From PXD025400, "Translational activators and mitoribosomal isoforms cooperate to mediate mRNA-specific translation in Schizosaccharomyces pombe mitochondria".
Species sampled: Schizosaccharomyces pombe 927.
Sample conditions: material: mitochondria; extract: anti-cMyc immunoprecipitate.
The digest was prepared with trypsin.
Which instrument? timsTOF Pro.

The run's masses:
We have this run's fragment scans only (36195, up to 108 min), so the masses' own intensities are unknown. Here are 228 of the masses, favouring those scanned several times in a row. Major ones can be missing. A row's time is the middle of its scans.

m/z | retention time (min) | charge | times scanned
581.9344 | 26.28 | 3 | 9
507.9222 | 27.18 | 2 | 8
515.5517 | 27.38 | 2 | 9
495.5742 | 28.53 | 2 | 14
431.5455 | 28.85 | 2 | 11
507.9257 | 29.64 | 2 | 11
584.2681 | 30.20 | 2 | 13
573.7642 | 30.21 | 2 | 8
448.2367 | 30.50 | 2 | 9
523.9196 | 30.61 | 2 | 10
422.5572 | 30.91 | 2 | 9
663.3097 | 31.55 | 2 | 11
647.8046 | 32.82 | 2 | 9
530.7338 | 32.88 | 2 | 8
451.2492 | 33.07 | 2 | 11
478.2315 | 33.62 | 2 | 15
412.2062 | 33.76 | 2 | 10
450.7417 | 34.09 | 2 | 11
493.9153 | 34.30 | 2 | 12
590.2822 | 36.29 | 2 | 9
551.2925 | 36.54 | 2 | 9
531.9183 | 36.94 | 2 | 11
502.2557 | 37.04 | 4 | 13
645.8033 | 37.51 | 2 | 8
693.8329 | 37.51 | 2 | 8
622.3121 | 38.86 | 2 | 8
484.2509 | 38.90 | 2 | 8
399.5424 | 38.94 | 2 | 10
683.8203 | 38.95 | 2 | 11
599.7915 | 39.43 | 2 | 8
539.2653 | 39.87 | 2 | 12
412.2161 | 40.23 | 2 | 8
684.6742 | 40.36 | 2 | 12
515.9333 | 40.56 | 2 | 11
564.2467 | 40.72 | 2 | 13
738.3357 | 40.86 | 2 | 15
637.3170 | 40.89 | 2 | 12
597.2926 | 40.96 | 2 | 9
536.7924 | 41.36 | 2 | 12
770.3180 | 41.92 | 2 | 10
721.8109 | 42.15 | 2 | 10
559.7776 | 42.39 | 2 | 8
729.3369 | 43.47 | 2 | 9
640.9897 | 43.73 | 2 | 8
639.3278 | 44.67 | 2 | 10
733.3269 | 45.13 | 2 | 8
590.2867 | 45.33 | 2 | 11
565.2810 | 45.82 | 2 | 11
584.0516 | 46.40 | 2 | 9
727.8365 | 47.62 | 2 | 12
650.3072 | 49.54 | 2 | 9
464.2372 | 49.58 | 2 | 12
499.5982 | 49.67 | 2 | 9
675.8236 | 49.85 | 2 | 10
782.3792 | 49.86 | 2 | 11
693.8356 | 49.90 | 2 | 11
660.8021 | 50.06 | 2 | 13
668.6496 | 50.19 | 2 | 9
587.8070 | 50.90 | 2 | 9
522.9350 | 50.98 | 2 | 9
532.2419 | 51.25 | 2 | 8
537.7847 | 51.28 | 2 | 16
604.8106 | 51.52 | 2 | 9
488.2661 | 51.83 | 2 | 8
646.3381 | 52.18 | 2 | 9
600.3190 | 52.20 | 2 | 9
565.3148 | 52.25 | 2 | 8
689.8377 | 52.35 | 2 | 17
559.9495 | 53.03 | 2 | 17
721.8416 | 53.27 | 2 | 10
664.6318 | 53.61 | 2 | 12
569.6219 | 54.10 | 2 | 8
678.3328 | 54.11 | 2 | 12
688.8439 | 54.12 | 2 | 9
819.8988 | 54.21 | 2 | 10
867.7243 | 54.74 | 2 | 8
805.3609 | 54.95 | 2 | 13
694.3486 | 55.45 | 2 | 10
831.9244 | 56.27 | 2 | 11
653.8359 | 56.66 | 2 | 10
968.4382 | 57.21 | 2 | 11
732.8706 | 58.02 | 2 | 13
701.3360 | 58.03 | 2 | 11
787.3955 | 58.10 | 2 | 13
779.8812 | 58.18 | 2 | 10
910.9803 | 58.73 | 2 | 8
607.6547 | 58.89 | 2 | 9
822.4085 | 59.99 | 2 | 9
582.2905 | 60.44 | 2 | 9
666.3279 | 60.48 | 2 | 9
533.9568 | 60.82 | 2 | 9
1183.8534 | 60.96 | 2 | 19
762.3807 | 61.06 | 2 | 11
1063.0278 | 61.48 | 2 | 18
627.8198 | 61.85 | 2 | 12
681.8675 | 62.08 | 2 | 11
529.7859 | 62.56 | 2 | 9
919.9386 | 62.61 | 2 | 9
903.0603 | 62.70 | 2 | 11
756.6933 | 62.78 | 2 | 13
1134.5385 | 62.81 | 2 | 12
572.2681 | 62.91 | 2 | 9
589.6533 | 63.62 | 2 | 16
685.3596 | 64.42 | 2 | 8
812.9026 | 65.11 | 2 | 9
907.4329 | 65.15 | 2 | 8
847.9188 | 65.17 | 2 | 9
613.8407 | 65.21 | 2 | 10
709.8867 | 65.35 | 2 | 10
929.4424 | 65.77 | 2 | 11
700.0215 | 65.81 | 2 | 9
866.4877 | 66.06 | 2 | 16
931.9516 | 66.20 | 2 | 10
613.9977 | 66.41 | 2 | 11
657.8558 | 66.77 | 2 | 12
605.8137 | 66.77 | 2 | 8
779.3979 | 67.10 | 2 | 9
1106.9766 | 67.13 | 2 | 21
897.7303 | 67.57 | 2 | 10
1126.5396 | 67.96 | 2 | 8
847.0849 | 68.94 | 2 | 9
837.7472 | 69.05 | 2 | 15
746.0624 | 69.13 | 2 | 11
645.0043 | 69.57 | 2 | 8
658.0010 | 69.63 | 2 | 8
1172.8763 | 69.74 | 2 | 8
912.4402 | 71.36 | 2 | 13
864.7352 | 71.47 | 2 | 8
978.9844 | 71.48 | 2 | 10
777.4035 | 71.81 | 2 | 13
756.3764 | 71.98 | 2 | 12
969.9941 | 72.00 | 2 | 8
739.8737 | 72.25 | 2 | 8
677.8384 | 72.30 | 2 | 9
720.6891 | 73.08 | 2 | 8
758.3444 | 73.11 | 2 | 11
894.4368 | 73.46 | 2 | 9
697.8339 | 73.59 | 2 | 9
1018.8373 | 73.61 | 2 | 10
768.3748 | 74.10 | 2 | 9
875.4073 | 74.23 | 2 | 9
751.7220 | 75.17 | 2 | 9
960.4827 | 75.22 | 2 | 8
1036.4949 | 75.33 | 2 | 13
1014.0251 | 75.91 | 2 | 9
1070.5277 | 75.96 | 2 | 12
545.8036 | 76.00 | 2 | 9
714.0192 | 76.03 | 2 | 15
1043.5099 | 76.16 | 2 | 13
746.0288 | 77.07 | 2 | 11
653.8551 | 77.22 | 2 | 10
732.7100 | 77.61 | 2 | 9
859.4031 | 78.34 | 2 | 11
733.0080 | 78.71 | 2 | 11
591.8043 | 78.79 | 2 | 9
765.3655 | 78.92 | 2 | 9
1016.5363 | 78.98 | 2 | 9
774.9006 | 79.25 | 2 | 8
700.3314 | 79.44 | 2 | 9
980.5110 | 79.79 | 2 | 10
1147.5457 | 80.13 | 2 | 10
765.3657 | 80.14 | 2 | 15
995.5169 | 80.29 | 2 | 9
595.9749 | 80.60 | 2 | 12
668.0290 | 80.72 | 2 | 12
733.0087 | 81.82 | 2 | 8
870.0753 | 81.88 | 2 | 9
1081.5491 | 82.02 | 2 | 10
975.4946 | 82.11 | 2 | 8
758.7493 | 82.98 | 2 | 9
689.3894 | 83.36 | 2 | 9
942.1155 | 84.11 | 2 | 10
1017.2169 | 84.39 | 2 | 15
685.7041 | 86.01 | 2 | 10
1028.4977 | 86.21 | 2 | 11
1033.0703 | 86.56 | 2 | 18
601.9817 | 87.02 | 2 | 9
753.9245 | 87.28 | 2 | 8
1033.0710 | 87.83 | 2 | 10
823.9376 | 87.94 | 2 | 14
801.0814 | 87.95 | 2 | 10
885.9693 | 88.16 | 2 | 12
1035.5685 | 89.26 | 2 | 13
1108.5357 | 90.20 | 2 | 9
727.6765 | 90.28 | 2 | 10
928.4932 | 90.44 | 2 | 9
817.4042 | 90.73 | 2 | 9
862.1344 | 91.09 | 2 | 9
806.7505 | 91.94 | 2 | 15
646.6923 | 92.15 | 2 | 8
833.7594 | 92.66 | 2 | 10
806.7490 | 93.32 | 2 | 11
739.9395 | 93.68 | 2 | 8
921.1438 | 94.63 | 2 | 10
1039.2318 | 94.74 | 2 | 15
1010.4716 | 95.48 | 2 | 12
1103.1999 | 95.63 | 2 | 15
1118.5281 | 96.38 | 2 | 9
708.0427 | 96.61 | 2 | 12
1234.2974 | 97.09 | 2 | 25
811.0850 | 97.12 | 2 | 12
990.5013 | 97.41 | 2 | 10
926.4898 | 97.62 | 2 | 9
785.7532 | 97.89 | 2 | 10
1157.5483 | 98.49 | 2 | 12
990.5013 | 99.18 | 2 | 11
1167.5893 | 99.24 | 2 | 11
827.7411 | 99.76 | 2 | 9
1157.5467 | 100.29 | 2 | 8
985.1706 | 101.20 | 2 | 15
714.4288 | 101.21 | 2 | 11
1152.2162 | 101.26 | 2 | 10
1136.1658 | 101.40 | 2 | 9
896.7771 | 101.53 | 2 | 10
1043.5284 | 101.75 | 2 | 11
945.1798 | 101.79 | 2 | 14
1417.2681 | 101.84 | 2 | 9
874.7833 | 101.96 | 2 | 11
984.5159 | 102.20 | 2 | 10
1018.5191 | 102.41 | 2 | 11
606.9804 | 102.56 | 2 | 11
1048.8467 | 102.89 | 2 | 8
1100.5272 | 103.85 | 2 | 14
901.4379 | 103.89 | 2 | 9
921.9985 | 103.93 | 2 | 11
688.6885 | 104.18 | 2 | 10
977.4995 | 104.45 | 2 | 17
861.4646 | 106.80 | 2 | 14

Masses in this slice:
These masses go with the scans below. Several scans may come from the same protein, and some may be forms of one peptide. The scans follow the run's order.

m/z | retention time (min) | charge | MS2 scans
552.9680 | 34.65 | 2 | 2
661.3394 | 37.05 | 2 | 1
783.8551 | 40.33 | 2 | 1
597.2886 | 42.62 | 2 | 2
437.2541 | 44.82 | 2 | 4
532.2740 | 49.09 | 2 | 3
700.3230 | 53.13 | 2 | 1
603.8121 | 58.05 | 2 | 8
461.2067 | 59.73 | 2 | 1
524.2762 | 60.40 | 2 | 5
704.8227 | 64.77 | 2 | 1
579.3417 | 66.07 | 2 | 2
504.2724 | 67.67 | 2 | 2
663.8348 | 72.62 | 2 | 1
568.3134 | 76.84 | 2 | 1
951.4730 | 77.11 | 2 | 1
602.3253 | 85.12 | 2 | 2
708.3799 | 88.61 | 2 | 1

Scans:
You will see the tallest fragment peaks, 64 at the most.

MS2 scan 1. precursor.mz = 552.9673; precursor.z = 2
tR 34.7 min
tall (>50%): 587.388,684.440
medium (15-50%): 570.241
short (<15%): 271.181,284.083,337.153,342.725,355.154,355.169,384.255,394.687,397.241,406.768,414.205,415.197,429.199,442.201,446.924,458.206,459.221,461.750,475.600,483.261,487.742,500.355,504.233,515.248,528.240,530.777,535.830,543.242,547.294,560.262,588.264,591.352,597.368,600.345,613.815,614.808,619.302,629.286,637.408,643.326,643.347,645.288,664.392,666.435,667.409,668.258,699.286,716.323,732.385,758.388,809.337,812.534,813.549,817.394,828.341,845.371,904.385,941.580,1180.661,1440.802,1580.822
Proposed peptide: unidentified

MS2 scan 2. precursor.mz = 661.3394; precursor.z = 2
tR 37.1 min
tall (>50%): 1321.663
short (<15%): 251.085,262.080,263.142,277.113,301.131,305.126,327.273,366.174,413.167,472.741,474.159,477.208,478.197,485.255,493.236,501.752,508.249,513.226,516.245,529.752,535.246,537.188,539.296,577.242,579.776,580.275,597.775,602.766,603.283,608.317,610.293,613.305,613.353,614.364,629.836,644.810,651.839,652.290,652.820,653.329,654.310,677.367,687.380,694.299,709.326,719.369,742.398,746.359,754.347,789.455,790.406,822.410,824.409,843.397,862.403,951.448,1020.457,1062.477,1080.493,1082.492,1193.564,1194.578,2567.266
Proposed peptide: KIEELESSC[Carbamidomethyl]VK
Chance of being right: 99%
Other possibilities: none
Protein: Uncharacterized protein P23A10.17 (SPBP23A10.17, G2TRQ4)
Assigned peaks:
m/z 1321.663: precursor
m/z 951.448: y8
m/z 1080.493: y9
m/z 580.275: y5
m/z 709.326: y6
m/z 652.820: precursor-NH3++
m/z 822.410: y7
m/z 529.752: b9-H2O++
m/z 493.236: y4
m/z 1194.578: y10 M+1
m/z 742.398: b6
m/z 613.353: b5
m/z 1062.477: y9-H2O
m/z 1193.564: y10
m/z 579.776: b10-NH3++

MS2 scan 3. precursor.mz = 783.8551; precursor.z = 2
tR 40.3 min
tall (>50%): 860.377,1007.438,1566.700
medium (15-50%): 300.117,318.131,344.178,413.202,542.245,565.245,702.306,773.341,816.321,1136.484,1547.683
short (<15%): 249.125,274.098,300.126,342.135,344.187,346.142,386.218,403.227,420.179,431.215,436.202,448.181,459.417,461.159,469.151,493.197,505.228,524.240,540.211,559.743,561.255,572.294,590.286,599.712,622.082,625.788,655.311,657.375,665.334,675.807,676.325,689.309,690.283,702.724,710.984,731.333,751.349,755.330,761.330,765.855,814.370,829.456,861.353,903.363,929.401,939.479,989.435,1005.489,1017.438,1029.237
Proposed peptide: SETIEFSAHEDSSK
Chance of being right: 99%
Other possibilities: none
Protein: Eukaryotic translation initiation factor 4E-1 (tif451, P78954)
Assigned peaks:
m/z 1007.438: y9
m/z 860.377: y8
m/z 702.306: y6
m/z 1136.484: y10
m/z 300.117: b3-H2O
m/z 542.245: b5-H2O
m/z 773.341: y7
m/z 318.131: b3
m/z 565.245: y5
m/z 413.202: b4-H2O
m/z 344.178: int. ETI
m/z 675.807: y12++
m/z 431.215: b4
m/z 559.743: y10-H2O++
m/z 436.202: y4
m/z 755.330: y7-H2O
m/z 689.309: b6-H2O
m/z 989.435: y9-H2O
m/z 731.333: y13-H2O++

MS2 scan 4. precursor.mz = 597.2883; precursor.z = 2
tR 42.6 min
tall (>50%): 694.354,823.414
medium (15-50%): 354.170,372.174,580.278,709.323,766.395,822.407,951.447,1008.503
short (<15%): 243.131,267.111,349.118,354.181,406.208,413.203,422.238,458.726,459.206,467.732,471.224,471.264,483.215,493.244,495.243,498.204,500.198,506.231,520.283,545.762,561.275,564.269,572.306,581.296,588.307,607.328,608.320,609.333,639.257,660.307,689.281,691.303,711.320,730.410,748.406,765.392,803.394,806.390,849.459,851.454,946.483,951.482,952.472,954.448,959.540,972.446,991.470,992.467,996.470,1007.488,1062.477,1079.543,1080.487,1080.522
Compared with scan 2, the neutral mass is about 128.10 Da lighter. The peaks in common include scan 2's y4, y5, y6, y7, y8 and y9.
Proposed peptide: IEELESSC[Carbamidomethyl]VK
Chance of being right: 99%
Other possibilities: none
Protein: Uncharacterized protein P23A10.17 (SPBP23A10.17, G2TRQ4)
Assigned peaks:
m/z 822.407: y7
m/z 709.323: y6
m/z 580.278: y5
m/z 951.447: y8
m/z 354.170: b3-H2O
m/z 372.174: b3
m/z 493.244: y4
m/z 1080.487: y9
m/z 1062.477: y9-H2O
m/z 406.208: y3
m/z 691.303: y6-H2O
m/z 243.131: b2
m/z 459.206: int. ELES
Likely co-fragmented peptide: LAGQGASSTMLR, 2+, precursor 596.31. Ions: y5 607.328, y6 694.354, y7 765.392, y10 1007.488

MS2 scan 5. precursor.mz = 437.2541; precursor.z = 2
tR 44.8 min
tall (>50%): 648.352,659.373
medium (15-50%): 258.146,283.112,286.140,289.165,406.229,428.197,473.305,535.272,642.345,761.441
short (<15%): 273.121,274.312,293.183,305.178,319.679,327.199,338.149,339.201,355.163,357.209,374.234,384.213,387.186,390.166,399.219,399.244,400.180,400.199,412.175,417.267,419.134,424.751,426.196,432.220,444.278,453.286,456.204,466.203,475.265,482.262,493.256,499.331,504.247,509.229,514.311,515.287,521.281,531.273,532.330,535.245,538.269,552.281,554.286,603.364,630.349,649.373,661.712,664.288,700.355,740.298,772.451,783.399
Proposed peptide: TLGEVLNK
Chance of being right: 98%
Other possibilities: none
Protein: Uncharacterized protein P23A10.17 (SPBP23A10.17, G2TRQ4)
Assigned peaks:
m/z 659.373: y6
m/z 473.305: y4
m/z 286.140: int. GEV
m/z 642.345: y6-NH3
m/z 374.234: y3
m/z 482.262: b5-H2O
m/z 772.451: y7
m/z 357.209: y3-NH3
Likely co-fragmented peptide: ILIETGTK, 2+, precursor 437.77. Ions: y4 406.229, y5 535.272, y6 648.352, y7 761.441

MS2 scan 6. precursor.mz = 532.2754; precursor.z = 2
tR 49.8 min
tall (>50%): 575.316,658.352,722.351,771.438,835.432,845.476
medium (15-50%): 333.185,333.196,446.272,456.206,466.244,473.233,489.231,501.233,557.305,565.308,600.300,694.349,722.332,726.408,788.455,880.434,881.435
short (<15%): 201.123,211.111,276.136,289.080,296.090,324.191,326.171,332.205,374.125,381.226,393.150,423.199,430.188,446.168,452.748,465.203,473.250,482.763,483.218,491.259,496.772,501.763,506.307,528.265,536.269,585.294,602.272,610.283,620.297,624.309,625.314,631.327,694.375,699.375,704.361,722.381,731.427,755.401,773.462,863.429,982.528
Proposed peptide: EVLM[Oxidation]EIGTR
Chance of being right: 99%
Other possibilities: none
Protein: Eukaryotic translation initiation factor 4E-1 (tif451, P78954)
Assigned peaks:
m/z 575.316: y5
m/z 771.438: y7-CH4SO
m/z 658.352: y6-CH4SO
m/z 722.351: y6
m/z 835.432: y7
m/z 333.185: y3
m/z 446.272: y4
m/z 489.231: b4
m/z 557.305: y5-H2O
m/z 324.191: b3-H2O
m/z 201.123: a2
m/z 211.111: b2-H2O
Likely co-fragmented peptide: GQWEVQYR, 2+, precursor 533.26. Ions: y3 466.244, y4 565.308, y5 694.349, y6 880.434

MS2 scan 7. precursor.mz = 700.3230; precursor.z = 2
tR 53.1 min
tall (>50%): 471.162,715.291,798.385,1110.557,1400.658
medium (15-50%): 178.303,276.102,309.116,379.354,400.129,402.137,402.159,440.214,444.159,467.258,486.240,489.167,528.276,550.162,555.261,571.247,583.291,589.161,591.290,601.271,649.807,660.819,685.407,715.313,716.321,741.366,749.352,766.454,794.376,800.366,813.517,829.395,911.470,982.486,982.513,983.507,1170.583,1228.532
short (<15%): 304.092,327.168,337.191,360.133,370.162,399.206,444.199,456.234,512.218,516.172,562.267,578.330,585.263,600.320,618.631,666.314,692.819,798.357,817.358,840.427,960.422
Proposed peptide: EC[Carbamidomethyl]QALGGTC[Carbamidomethyl]LYK
Chance of being right: 99%
Other possibilities: none
Protein: Uncharacterized protein C21B10.09 (SPBC21B10.09, Q9USW4)
Assigned peaks:
m/z 798.385: y7
m/z 471.162: b4-H2O
m/z 1110.557: y10
m/z 911.470: y8
m/z 583.291: y4
m/z 982.513: y9
m/z 741.366: y6
m/z 400.129: b3-H2O
m/z 489.167: b4
m/z 456.234: y8++
m/z 817.358: b8
m/z 360.133: int. C[Carbamidomethyl]QA

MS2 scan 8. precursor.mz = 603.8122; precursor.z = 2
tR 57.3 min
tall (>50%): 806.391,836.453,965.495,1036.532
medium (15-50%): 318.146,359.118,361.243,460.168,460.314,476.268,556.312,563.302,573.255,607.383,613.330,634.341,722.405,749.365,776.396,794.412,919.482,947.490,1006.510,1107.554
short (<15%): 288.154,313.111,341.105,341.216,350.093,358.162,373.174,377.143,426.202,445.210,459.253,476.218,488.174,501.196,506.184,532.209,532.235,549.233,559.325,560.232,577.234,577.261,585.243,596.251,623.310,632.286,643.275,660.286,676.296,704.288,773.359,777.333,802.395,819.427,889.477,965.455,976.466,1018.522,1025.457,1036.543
Proposed peptide: SISLGDASEISK
Chance of being right: 99%
Other possibilities: none
Protein: Probable ubiquitin carboxyl-terminal hydrolase 12 (ubp12, O60079)
Assigned peaks:
m/z 806.391: y8
m/z 1006.510: y10
m/z 563.302: y5
m/z 634.341: y6
m/z 749.365: y7
m/z 919.482: y9
m/z 476.268: y4
m/z 288.154: b3
m/z 459.253: y4-NH3
Likely co-fragmented peptide: TAAENDFVTLK, 2+, precursor 604.81. Ions: y3 361.243, b4 373.174, y4 460.314, y5 607.383, y6 722.405, y7 836.453, y8 965.495, y9 1036.532

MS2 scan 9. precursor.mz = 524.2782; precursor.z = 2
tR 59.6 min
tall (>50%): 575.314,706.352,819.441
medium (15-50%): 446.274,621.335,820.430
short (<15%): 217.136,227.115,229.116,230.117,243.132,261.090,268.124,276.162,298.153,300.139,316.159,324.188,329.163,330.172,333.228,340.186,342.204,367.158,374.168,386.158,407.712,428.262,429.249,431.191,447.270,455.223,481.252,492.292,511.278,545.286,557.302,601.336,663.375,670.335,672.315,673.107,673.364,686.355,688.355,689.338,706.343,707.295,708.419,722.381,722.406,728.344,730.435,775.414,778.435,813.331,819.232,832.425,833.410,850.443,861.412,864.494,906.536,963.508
Compared with scan 6, this peptide measures about 15.99 Da lighter. The peaks in common include that scan's y4 and y5. Moved by the same mass: scan 6's y6 to 706.352, y7 to 819.441.
Proposed peptide: EVLMEIGTR
Chance of being right: 99%
Other possibilities: none
Protein: Eukaryotic translation initiation factor 4E-1 (tif451, P78954)
Assigned peaks:
m/z 706.352: y6
m/z 819.441: y7
m/z 575.314: y5
m/z 446.274: y4
m/z 324.188: b3-H2O
m/z 261.090: int. ME
m/z 316.159: y3-NH3
m/z 557.302: y5-H2O
m/z 429.249: y4-NH3
m/z 229.116: b2
m/z 428.262: y4-H2O
m/z 688.355: y6-H2O
m/z 342.204: b3
m/z 689.338: y6-NH3
m/z 276.162: y2
m/z 243.132: int. EI

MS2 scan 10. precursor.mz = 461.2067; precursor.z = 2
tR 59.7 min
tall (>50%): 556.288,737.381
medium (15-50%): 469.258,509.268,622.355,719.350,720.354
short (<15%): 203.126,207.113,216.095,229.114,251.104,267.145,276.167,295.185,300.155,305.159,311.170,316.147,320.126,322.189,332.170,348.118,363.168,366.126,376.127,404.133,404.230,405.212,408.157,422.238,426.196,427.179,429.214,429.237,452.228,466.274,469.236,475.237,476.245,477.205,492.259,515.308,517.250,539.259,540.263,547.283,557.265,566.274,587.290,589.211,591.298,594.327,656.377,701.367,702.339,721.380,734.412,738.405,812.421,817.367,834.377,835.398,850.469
Proposed peptide: SDYSFFR
Chance of being right: 99%
Other possibilities: none
Protein: Eukaryotic translation initiation factor 4E-1 (tif451, P78954)
Assigned peaks:
m/z 556.288: y4
m/z 719.350: y5
m/z 469.258: y3
m/z 834.377: y6
m/z 305.159: y2-NH3
m/z 452.228: y3-NH3
m/z 251.104: int. YS
m/z 348.118: b3-H2O
m/z 322.189: y2
m/z 539.259: y4-NH3
m/z 366.126: b3

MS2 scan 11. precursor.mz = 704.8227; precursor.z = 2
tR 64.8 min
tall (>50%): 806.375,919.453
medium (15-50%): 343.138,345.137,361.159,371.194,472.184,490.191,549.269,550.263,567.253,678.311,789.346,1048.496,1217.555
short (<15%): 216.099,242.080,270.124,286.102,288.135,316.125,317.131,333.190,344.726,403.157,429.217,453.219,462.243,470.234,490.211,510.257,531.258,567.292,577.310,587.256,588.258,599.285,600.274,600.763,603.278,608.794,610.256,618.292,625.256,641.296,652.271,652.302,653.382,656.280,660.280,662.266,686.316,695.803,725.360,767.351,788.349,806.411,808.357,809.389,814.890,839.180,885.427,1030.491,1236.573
Proposed peptide: SSWEIQESEWK
Chance of being right: 99%
Other possibilities: none
Protein: Uncharacterized protein P23A10.17 (SPBP23A10.17, G2TRQ4)
Assigned peaks:
m/z 919.453: y7
m/z 806.375: y6
m/z 678.311: y5
m/z 1048.496: y8
m/z 1217.555: y9-NH3
m/z 490.191: b4
m/z 789.346: y6-NH3
m/z 549.269: y4
m/z 343.138: b3-H2O
m/z 472.184: b4-H2O
m/z 371.194: int. EIQ
m/z 603.278: b5
m/z 788.349: y6-H2O
m/z 429.217: int. WEI
m/z 1030.491: y8-H2O
m/z 333.190: y2
m/z 462.243: y3
m/z 608.794: y9-H2O++
m/z 652.302: y10-H2O++
m/z 531.258: y4-H2O

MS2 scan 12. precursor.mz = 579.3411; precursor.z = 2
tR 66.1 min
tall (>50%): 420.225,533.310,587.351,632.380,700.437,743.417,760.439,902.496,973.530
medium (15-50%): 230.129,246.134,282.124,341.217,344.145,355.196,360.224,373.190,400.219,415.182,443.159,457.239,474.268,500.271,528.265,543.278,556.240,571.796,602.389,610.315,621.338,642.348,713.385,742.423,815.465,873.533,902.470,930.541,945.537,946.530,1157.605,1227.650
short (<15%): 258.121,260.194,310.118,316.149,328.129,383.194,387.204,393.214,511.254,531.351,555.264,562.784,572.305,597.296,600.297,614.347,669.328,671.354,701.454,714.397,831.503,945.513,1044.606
Proposed peptide: IVDEVAIIASK
Chance of being right: 90%
Other possibilities: none
Protein: Small ribosomal subunit protein eS17A (rps1701, O42984) (or a close relative)
Assigned peaks:
m/z 602.389: y6
m/z 531.351: y5
m/z 945.513: y9
m/z 701.454: y7
m/z 1044.606: y10
Likely co-fragmented peptide: WASDLLNVNK, 2+, precursor 580.31. Ions: y3 360.224, y4 474.268, y5 587.351, y6 700.437, y7 815.465, y8 902.496, y9 973.530

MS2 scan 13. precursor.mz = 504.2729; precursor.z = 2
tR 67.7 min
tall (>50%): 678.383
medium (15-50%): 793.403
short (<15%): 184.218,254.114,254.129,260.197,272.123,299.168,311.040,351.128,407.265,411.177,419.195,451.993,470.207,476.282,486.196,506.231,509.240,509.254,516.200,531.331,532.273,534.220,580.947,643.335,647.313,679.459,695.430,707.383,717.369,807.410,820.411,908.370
Proposed peptide: TIDPSSFIK
Chance of being right: 95%
Other possibilities: none
Protein: Probable ubiquitin carboxyl-terminal hydrolase 12 (ubp12, O60079)
Assigned peaks:
m/z 678.383: y6
m/z 793.403: y7
m/z 260.197: y2
m/z 407.265: y3
m/z 254.114: int. PSS-H2O
m/z 419.195: int. PSSF
m/z 532.273: int. PSSFI
m/z 476.282: y4-H2O
m/z 272.123: int. PSS

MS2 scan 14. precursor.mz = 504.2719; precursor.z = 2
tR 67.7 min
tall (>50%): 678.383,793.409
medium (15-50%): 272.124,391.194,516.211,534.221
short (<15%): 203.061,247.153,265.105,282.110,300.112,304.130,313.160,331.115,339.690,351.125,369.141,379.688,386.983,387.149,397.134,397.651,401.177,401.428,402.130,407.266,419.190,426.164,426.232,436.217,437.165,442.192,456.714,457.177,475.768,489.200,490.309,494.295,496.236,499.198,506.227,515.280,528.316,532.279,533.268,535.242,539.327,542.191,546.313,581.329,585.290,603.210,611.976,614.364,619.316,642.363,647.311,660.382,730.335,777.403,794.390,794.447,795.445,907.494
Same precursor as scan 13 and at about the same time. The peaks in common include that scan's y3, y6 and y7.
Proposed peptide: TIDPSSFIK
Chance of being right: 99%
Other possibilities: none
Protein: Probable ubiquitin carboxyl-terminal hydrolase 12 (ubp12, O60079)
Assigned peaks:
m/z 678.383: y6
m/z 793.409: y7
m/z 272.124: int. PSS
m/z 532.279: int. PSSFI
m/z 419.190: int. PSSF
m/z 581.329: y5
m/z 494.295: y4
m/z 407.266: y3
m/z 387.149: int. DPSS
m/z 730.335: b7-H2O
m/z 339.690: y6++
m/z 496.236: b5-H2O

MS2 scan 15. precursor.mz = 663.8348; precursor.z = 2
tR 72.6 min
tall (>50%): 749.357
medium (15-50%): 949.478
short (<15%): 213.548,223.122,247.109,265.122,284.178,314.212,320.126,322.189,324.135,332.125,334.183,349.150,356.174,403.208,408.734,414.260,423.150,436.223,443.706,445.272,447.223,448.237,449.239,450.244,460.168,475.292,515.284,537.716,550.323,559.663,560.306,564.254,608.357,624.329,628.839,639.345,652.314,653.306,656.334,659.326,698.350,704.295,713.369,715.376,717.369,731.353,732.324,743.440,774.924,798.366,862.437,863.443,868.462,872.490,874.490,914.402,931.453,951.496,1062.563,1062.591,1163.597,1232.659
Proposed peptide: YTLSLPSDQFR
Chance of being right: 99%
Other possibilities: none
Protein: Probable ubiquitin carboxyl-terminal hydrolase 12 (ubp12, O60079)
Assigned peaks:
m/z 749.357: y6
m/z 949.478: y8
m/z 1062.563: y9
m/z 447.223: b4-H2O
m/z 450.244: y3
m/z 247.109: b2-H2O
m/z 1163.597: y10
m/z 560.306: b5-H2O
m/z 862.437: y7
m/z 732.324: y6-NH3
m/z 731.353: y6-H2O
m/z 931.453: y8-H2O
m/z 322.189: y2
m/z 652.314: y5
m/z 265.122: b2

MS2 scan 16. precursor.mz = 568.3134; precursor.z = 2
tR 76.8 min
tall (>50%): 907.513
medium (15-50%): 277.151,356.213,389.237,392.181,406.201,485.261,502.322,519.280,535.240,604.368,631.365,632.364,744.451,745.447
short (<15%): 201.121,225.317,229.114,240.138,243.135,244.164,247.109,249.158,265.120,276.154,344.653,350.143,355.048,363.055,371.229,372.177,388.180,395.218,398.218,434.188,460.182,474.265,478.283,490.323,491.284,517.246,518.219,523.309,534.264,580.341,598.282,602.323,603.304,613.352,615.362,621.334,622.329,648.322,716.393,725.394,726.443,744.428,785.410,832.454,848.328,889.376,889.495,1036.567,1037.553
Proposed peptide: VEYLELLEK
Chance of being right: 99%
Other possibilities: none
Protein: Uncharacterized protein P23A10.17 (SPBP23A10.17, G2TRQ4)
Assigned peaks:
m/z 907.513: y7
m/z 502.322: y4
m/z 389.237: y3
m/z 631.365: y5
m/z 744.451: y6
m/z 519.280: int. YLEL
m/z 535.240: int. EYLE
m/z 392.181: b3
m/z 485.261: int. ELLE
m/z 613.352: y5-H2O
m/z 1036.567: y8
m/z 243.135: int. LE
m/z 371.229: y3-H2O
m/z 229.114: b2
m/z 889.495: y7-H2O
m/z 201.121: a2
m/z 726.443: y6-H2O
m/z 276.154: y2

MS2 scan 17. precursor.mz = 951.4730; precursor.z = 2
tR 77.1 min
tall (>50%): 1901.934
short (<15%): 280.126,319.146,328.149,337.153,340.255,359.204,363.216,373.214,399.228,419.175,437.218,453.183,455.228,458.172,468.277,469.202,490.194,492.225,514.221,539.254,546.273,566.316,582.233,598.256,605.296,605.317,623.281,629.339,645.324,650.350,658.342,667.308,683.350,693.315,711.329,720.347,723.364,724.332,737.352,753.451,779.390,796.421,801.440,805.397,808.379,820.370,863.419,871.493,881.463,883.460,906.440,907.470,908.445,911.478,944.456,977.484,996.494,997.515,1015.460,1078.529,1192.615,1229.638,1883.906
Proposed peptide: [Gln->pyro-Glu]-QNKDELLTATEALETDK
Chance of being right: 99%
Other possibilities: none
Protein: Uncharacterized protein P23A10.17 (SPBP23A10.17, G2TRQ4)
Assigned peaks:
m/z 1901.934: precursor
m/z 1078.529: y10
m/z 711.329: b6
m/z 906.440: y8
m/z 605.317: y5
m/z 469.202: b4
m/z 598.256: b5
m/z 693.315: b6-H2O
m/z 805.397: y7
m/z 977.484: y9
m/z 605.296: b11-NH3++
m/z 658.342: y6-H2O
m/z 492.225: y4
m/z 996.494: b9
m/z 337.153: b3-NH3
m/z 908.445: b8-NH3

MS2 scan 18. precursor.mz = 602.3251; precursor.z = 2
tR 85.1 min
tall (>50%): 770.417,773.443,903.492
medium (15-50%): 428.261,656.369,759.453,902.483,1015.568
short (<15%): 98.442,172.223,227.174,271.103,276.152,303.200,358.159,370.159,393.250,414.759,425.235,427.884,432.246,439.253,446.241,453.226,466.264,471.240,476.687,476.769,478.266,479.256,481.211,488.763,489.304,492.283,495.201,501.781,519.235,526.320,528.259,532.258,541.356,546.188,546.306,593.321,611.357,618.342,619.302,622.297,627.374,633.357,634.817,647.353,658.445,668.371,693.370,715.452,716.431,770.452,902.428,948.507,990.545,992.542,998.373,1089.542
Proposed peptide: STLEDLLEGVK
Chance of being right: 99%
Other possibilities: none
Protein: Probable ubiquitin carboxyl-terminal hydrolase 12 (ubp12, O60079)
Assigned peaks:
m/z 773.443: y7
m/z 1015.568: y9
m/z 902.483: y8
m/z 358.159: int. LED
m/z 432.246: y4
m/z 593.321: precursor-H2O++
m/z 303.200: y3

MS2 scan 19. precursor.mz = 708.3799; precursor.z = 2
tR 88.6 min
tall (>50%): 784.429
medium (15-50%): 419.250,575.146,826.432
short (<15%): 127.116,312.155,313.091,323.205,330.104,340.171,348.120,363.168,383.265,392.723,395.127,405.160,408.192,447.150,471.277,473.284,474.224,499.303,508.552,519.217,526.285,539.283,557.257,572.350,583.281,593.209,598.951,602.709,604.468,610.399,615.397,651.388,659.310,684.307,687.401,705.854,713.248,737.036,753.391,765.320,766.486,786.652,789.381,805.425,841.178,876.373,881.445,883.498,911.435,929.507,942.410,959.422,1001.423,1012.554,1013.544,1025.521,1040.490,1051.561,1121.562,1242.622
Proposed peptide: no reliable match

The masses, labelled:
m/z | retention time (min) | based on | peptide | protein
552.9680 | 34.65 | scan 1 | unassigned | -
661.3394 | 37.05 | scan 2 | KIEELESSC[Carbamidomethyl]VK | SPBP23A10.17
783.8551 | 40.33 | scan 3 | SETIEFSAHEDSSK | tif451
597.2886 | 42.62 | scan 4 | IEELESSC[Carbamidomethyl]VK | SPBP23A10.17
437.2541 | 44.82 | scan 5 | TLGEVLNK | SPBP23A10.17
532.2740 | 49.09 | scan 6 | EVLM[Oxidation]EIGTR | tif451
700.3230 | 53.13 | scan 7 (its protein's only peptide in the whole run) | EC[Carbamidomethyl]QALGGTC[Carbamidomethyl]LYK | SPBC21B10.09 (rests on one peptide)
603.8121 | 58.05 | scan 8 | SISLGDASEISK | ubp12
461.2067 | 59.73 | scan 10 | SDYSFFR | tif451
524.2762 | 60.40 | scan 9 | EVLMEIGTR | tif451
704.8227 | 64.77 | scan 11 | SSWEIQESEWK | SPBP23A10.17
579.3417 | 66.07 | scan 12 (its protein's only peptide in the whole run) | IVDEVAIIASK | rps1701 (or a close relative) (rests on one peptide)
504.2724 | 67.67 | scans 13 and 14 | TIDPSSFIK | ubp12
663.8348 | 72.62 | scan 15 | YTLSLPSDQFR | ubp12
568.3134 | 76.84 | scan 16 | VEYLELLEK | SPBP23A10.17
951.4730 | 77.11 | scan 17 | [Gln->pyro-Glu]-QNKDELLTATEALETDK | SPBP23A10.17
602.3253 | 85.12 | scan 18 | STLEDLLEGVK | ubp12
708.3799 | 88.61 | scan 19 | unassigned | -

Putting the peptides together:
- Scans 2, 4, 5, 11, 16 and 17: 6 peptides of Uncharacterized protein P23A10.17 (SPBP23A10.17, G2TRQ4). These scans cover residues 34-50, 59-69, 71-81, 89-97 and 100-107 of its 118 residues.
- Scans 3, 6, 9 and 10: 3 peptides of Eukaryotic translation initiation factor 4E-1 (tif451, P78954). These scans cover residues 91-97, 175-183 and 193-206 of its 218 residues.
- Scans 8, 13, 14, 15 and 18: 4 peptides of Probable ubiquitin carboxyl-terminal hydrolase 12 (ubp12, O60079). These scans cover residues 37-48, 198-219 and 232-240 of its 979 residues.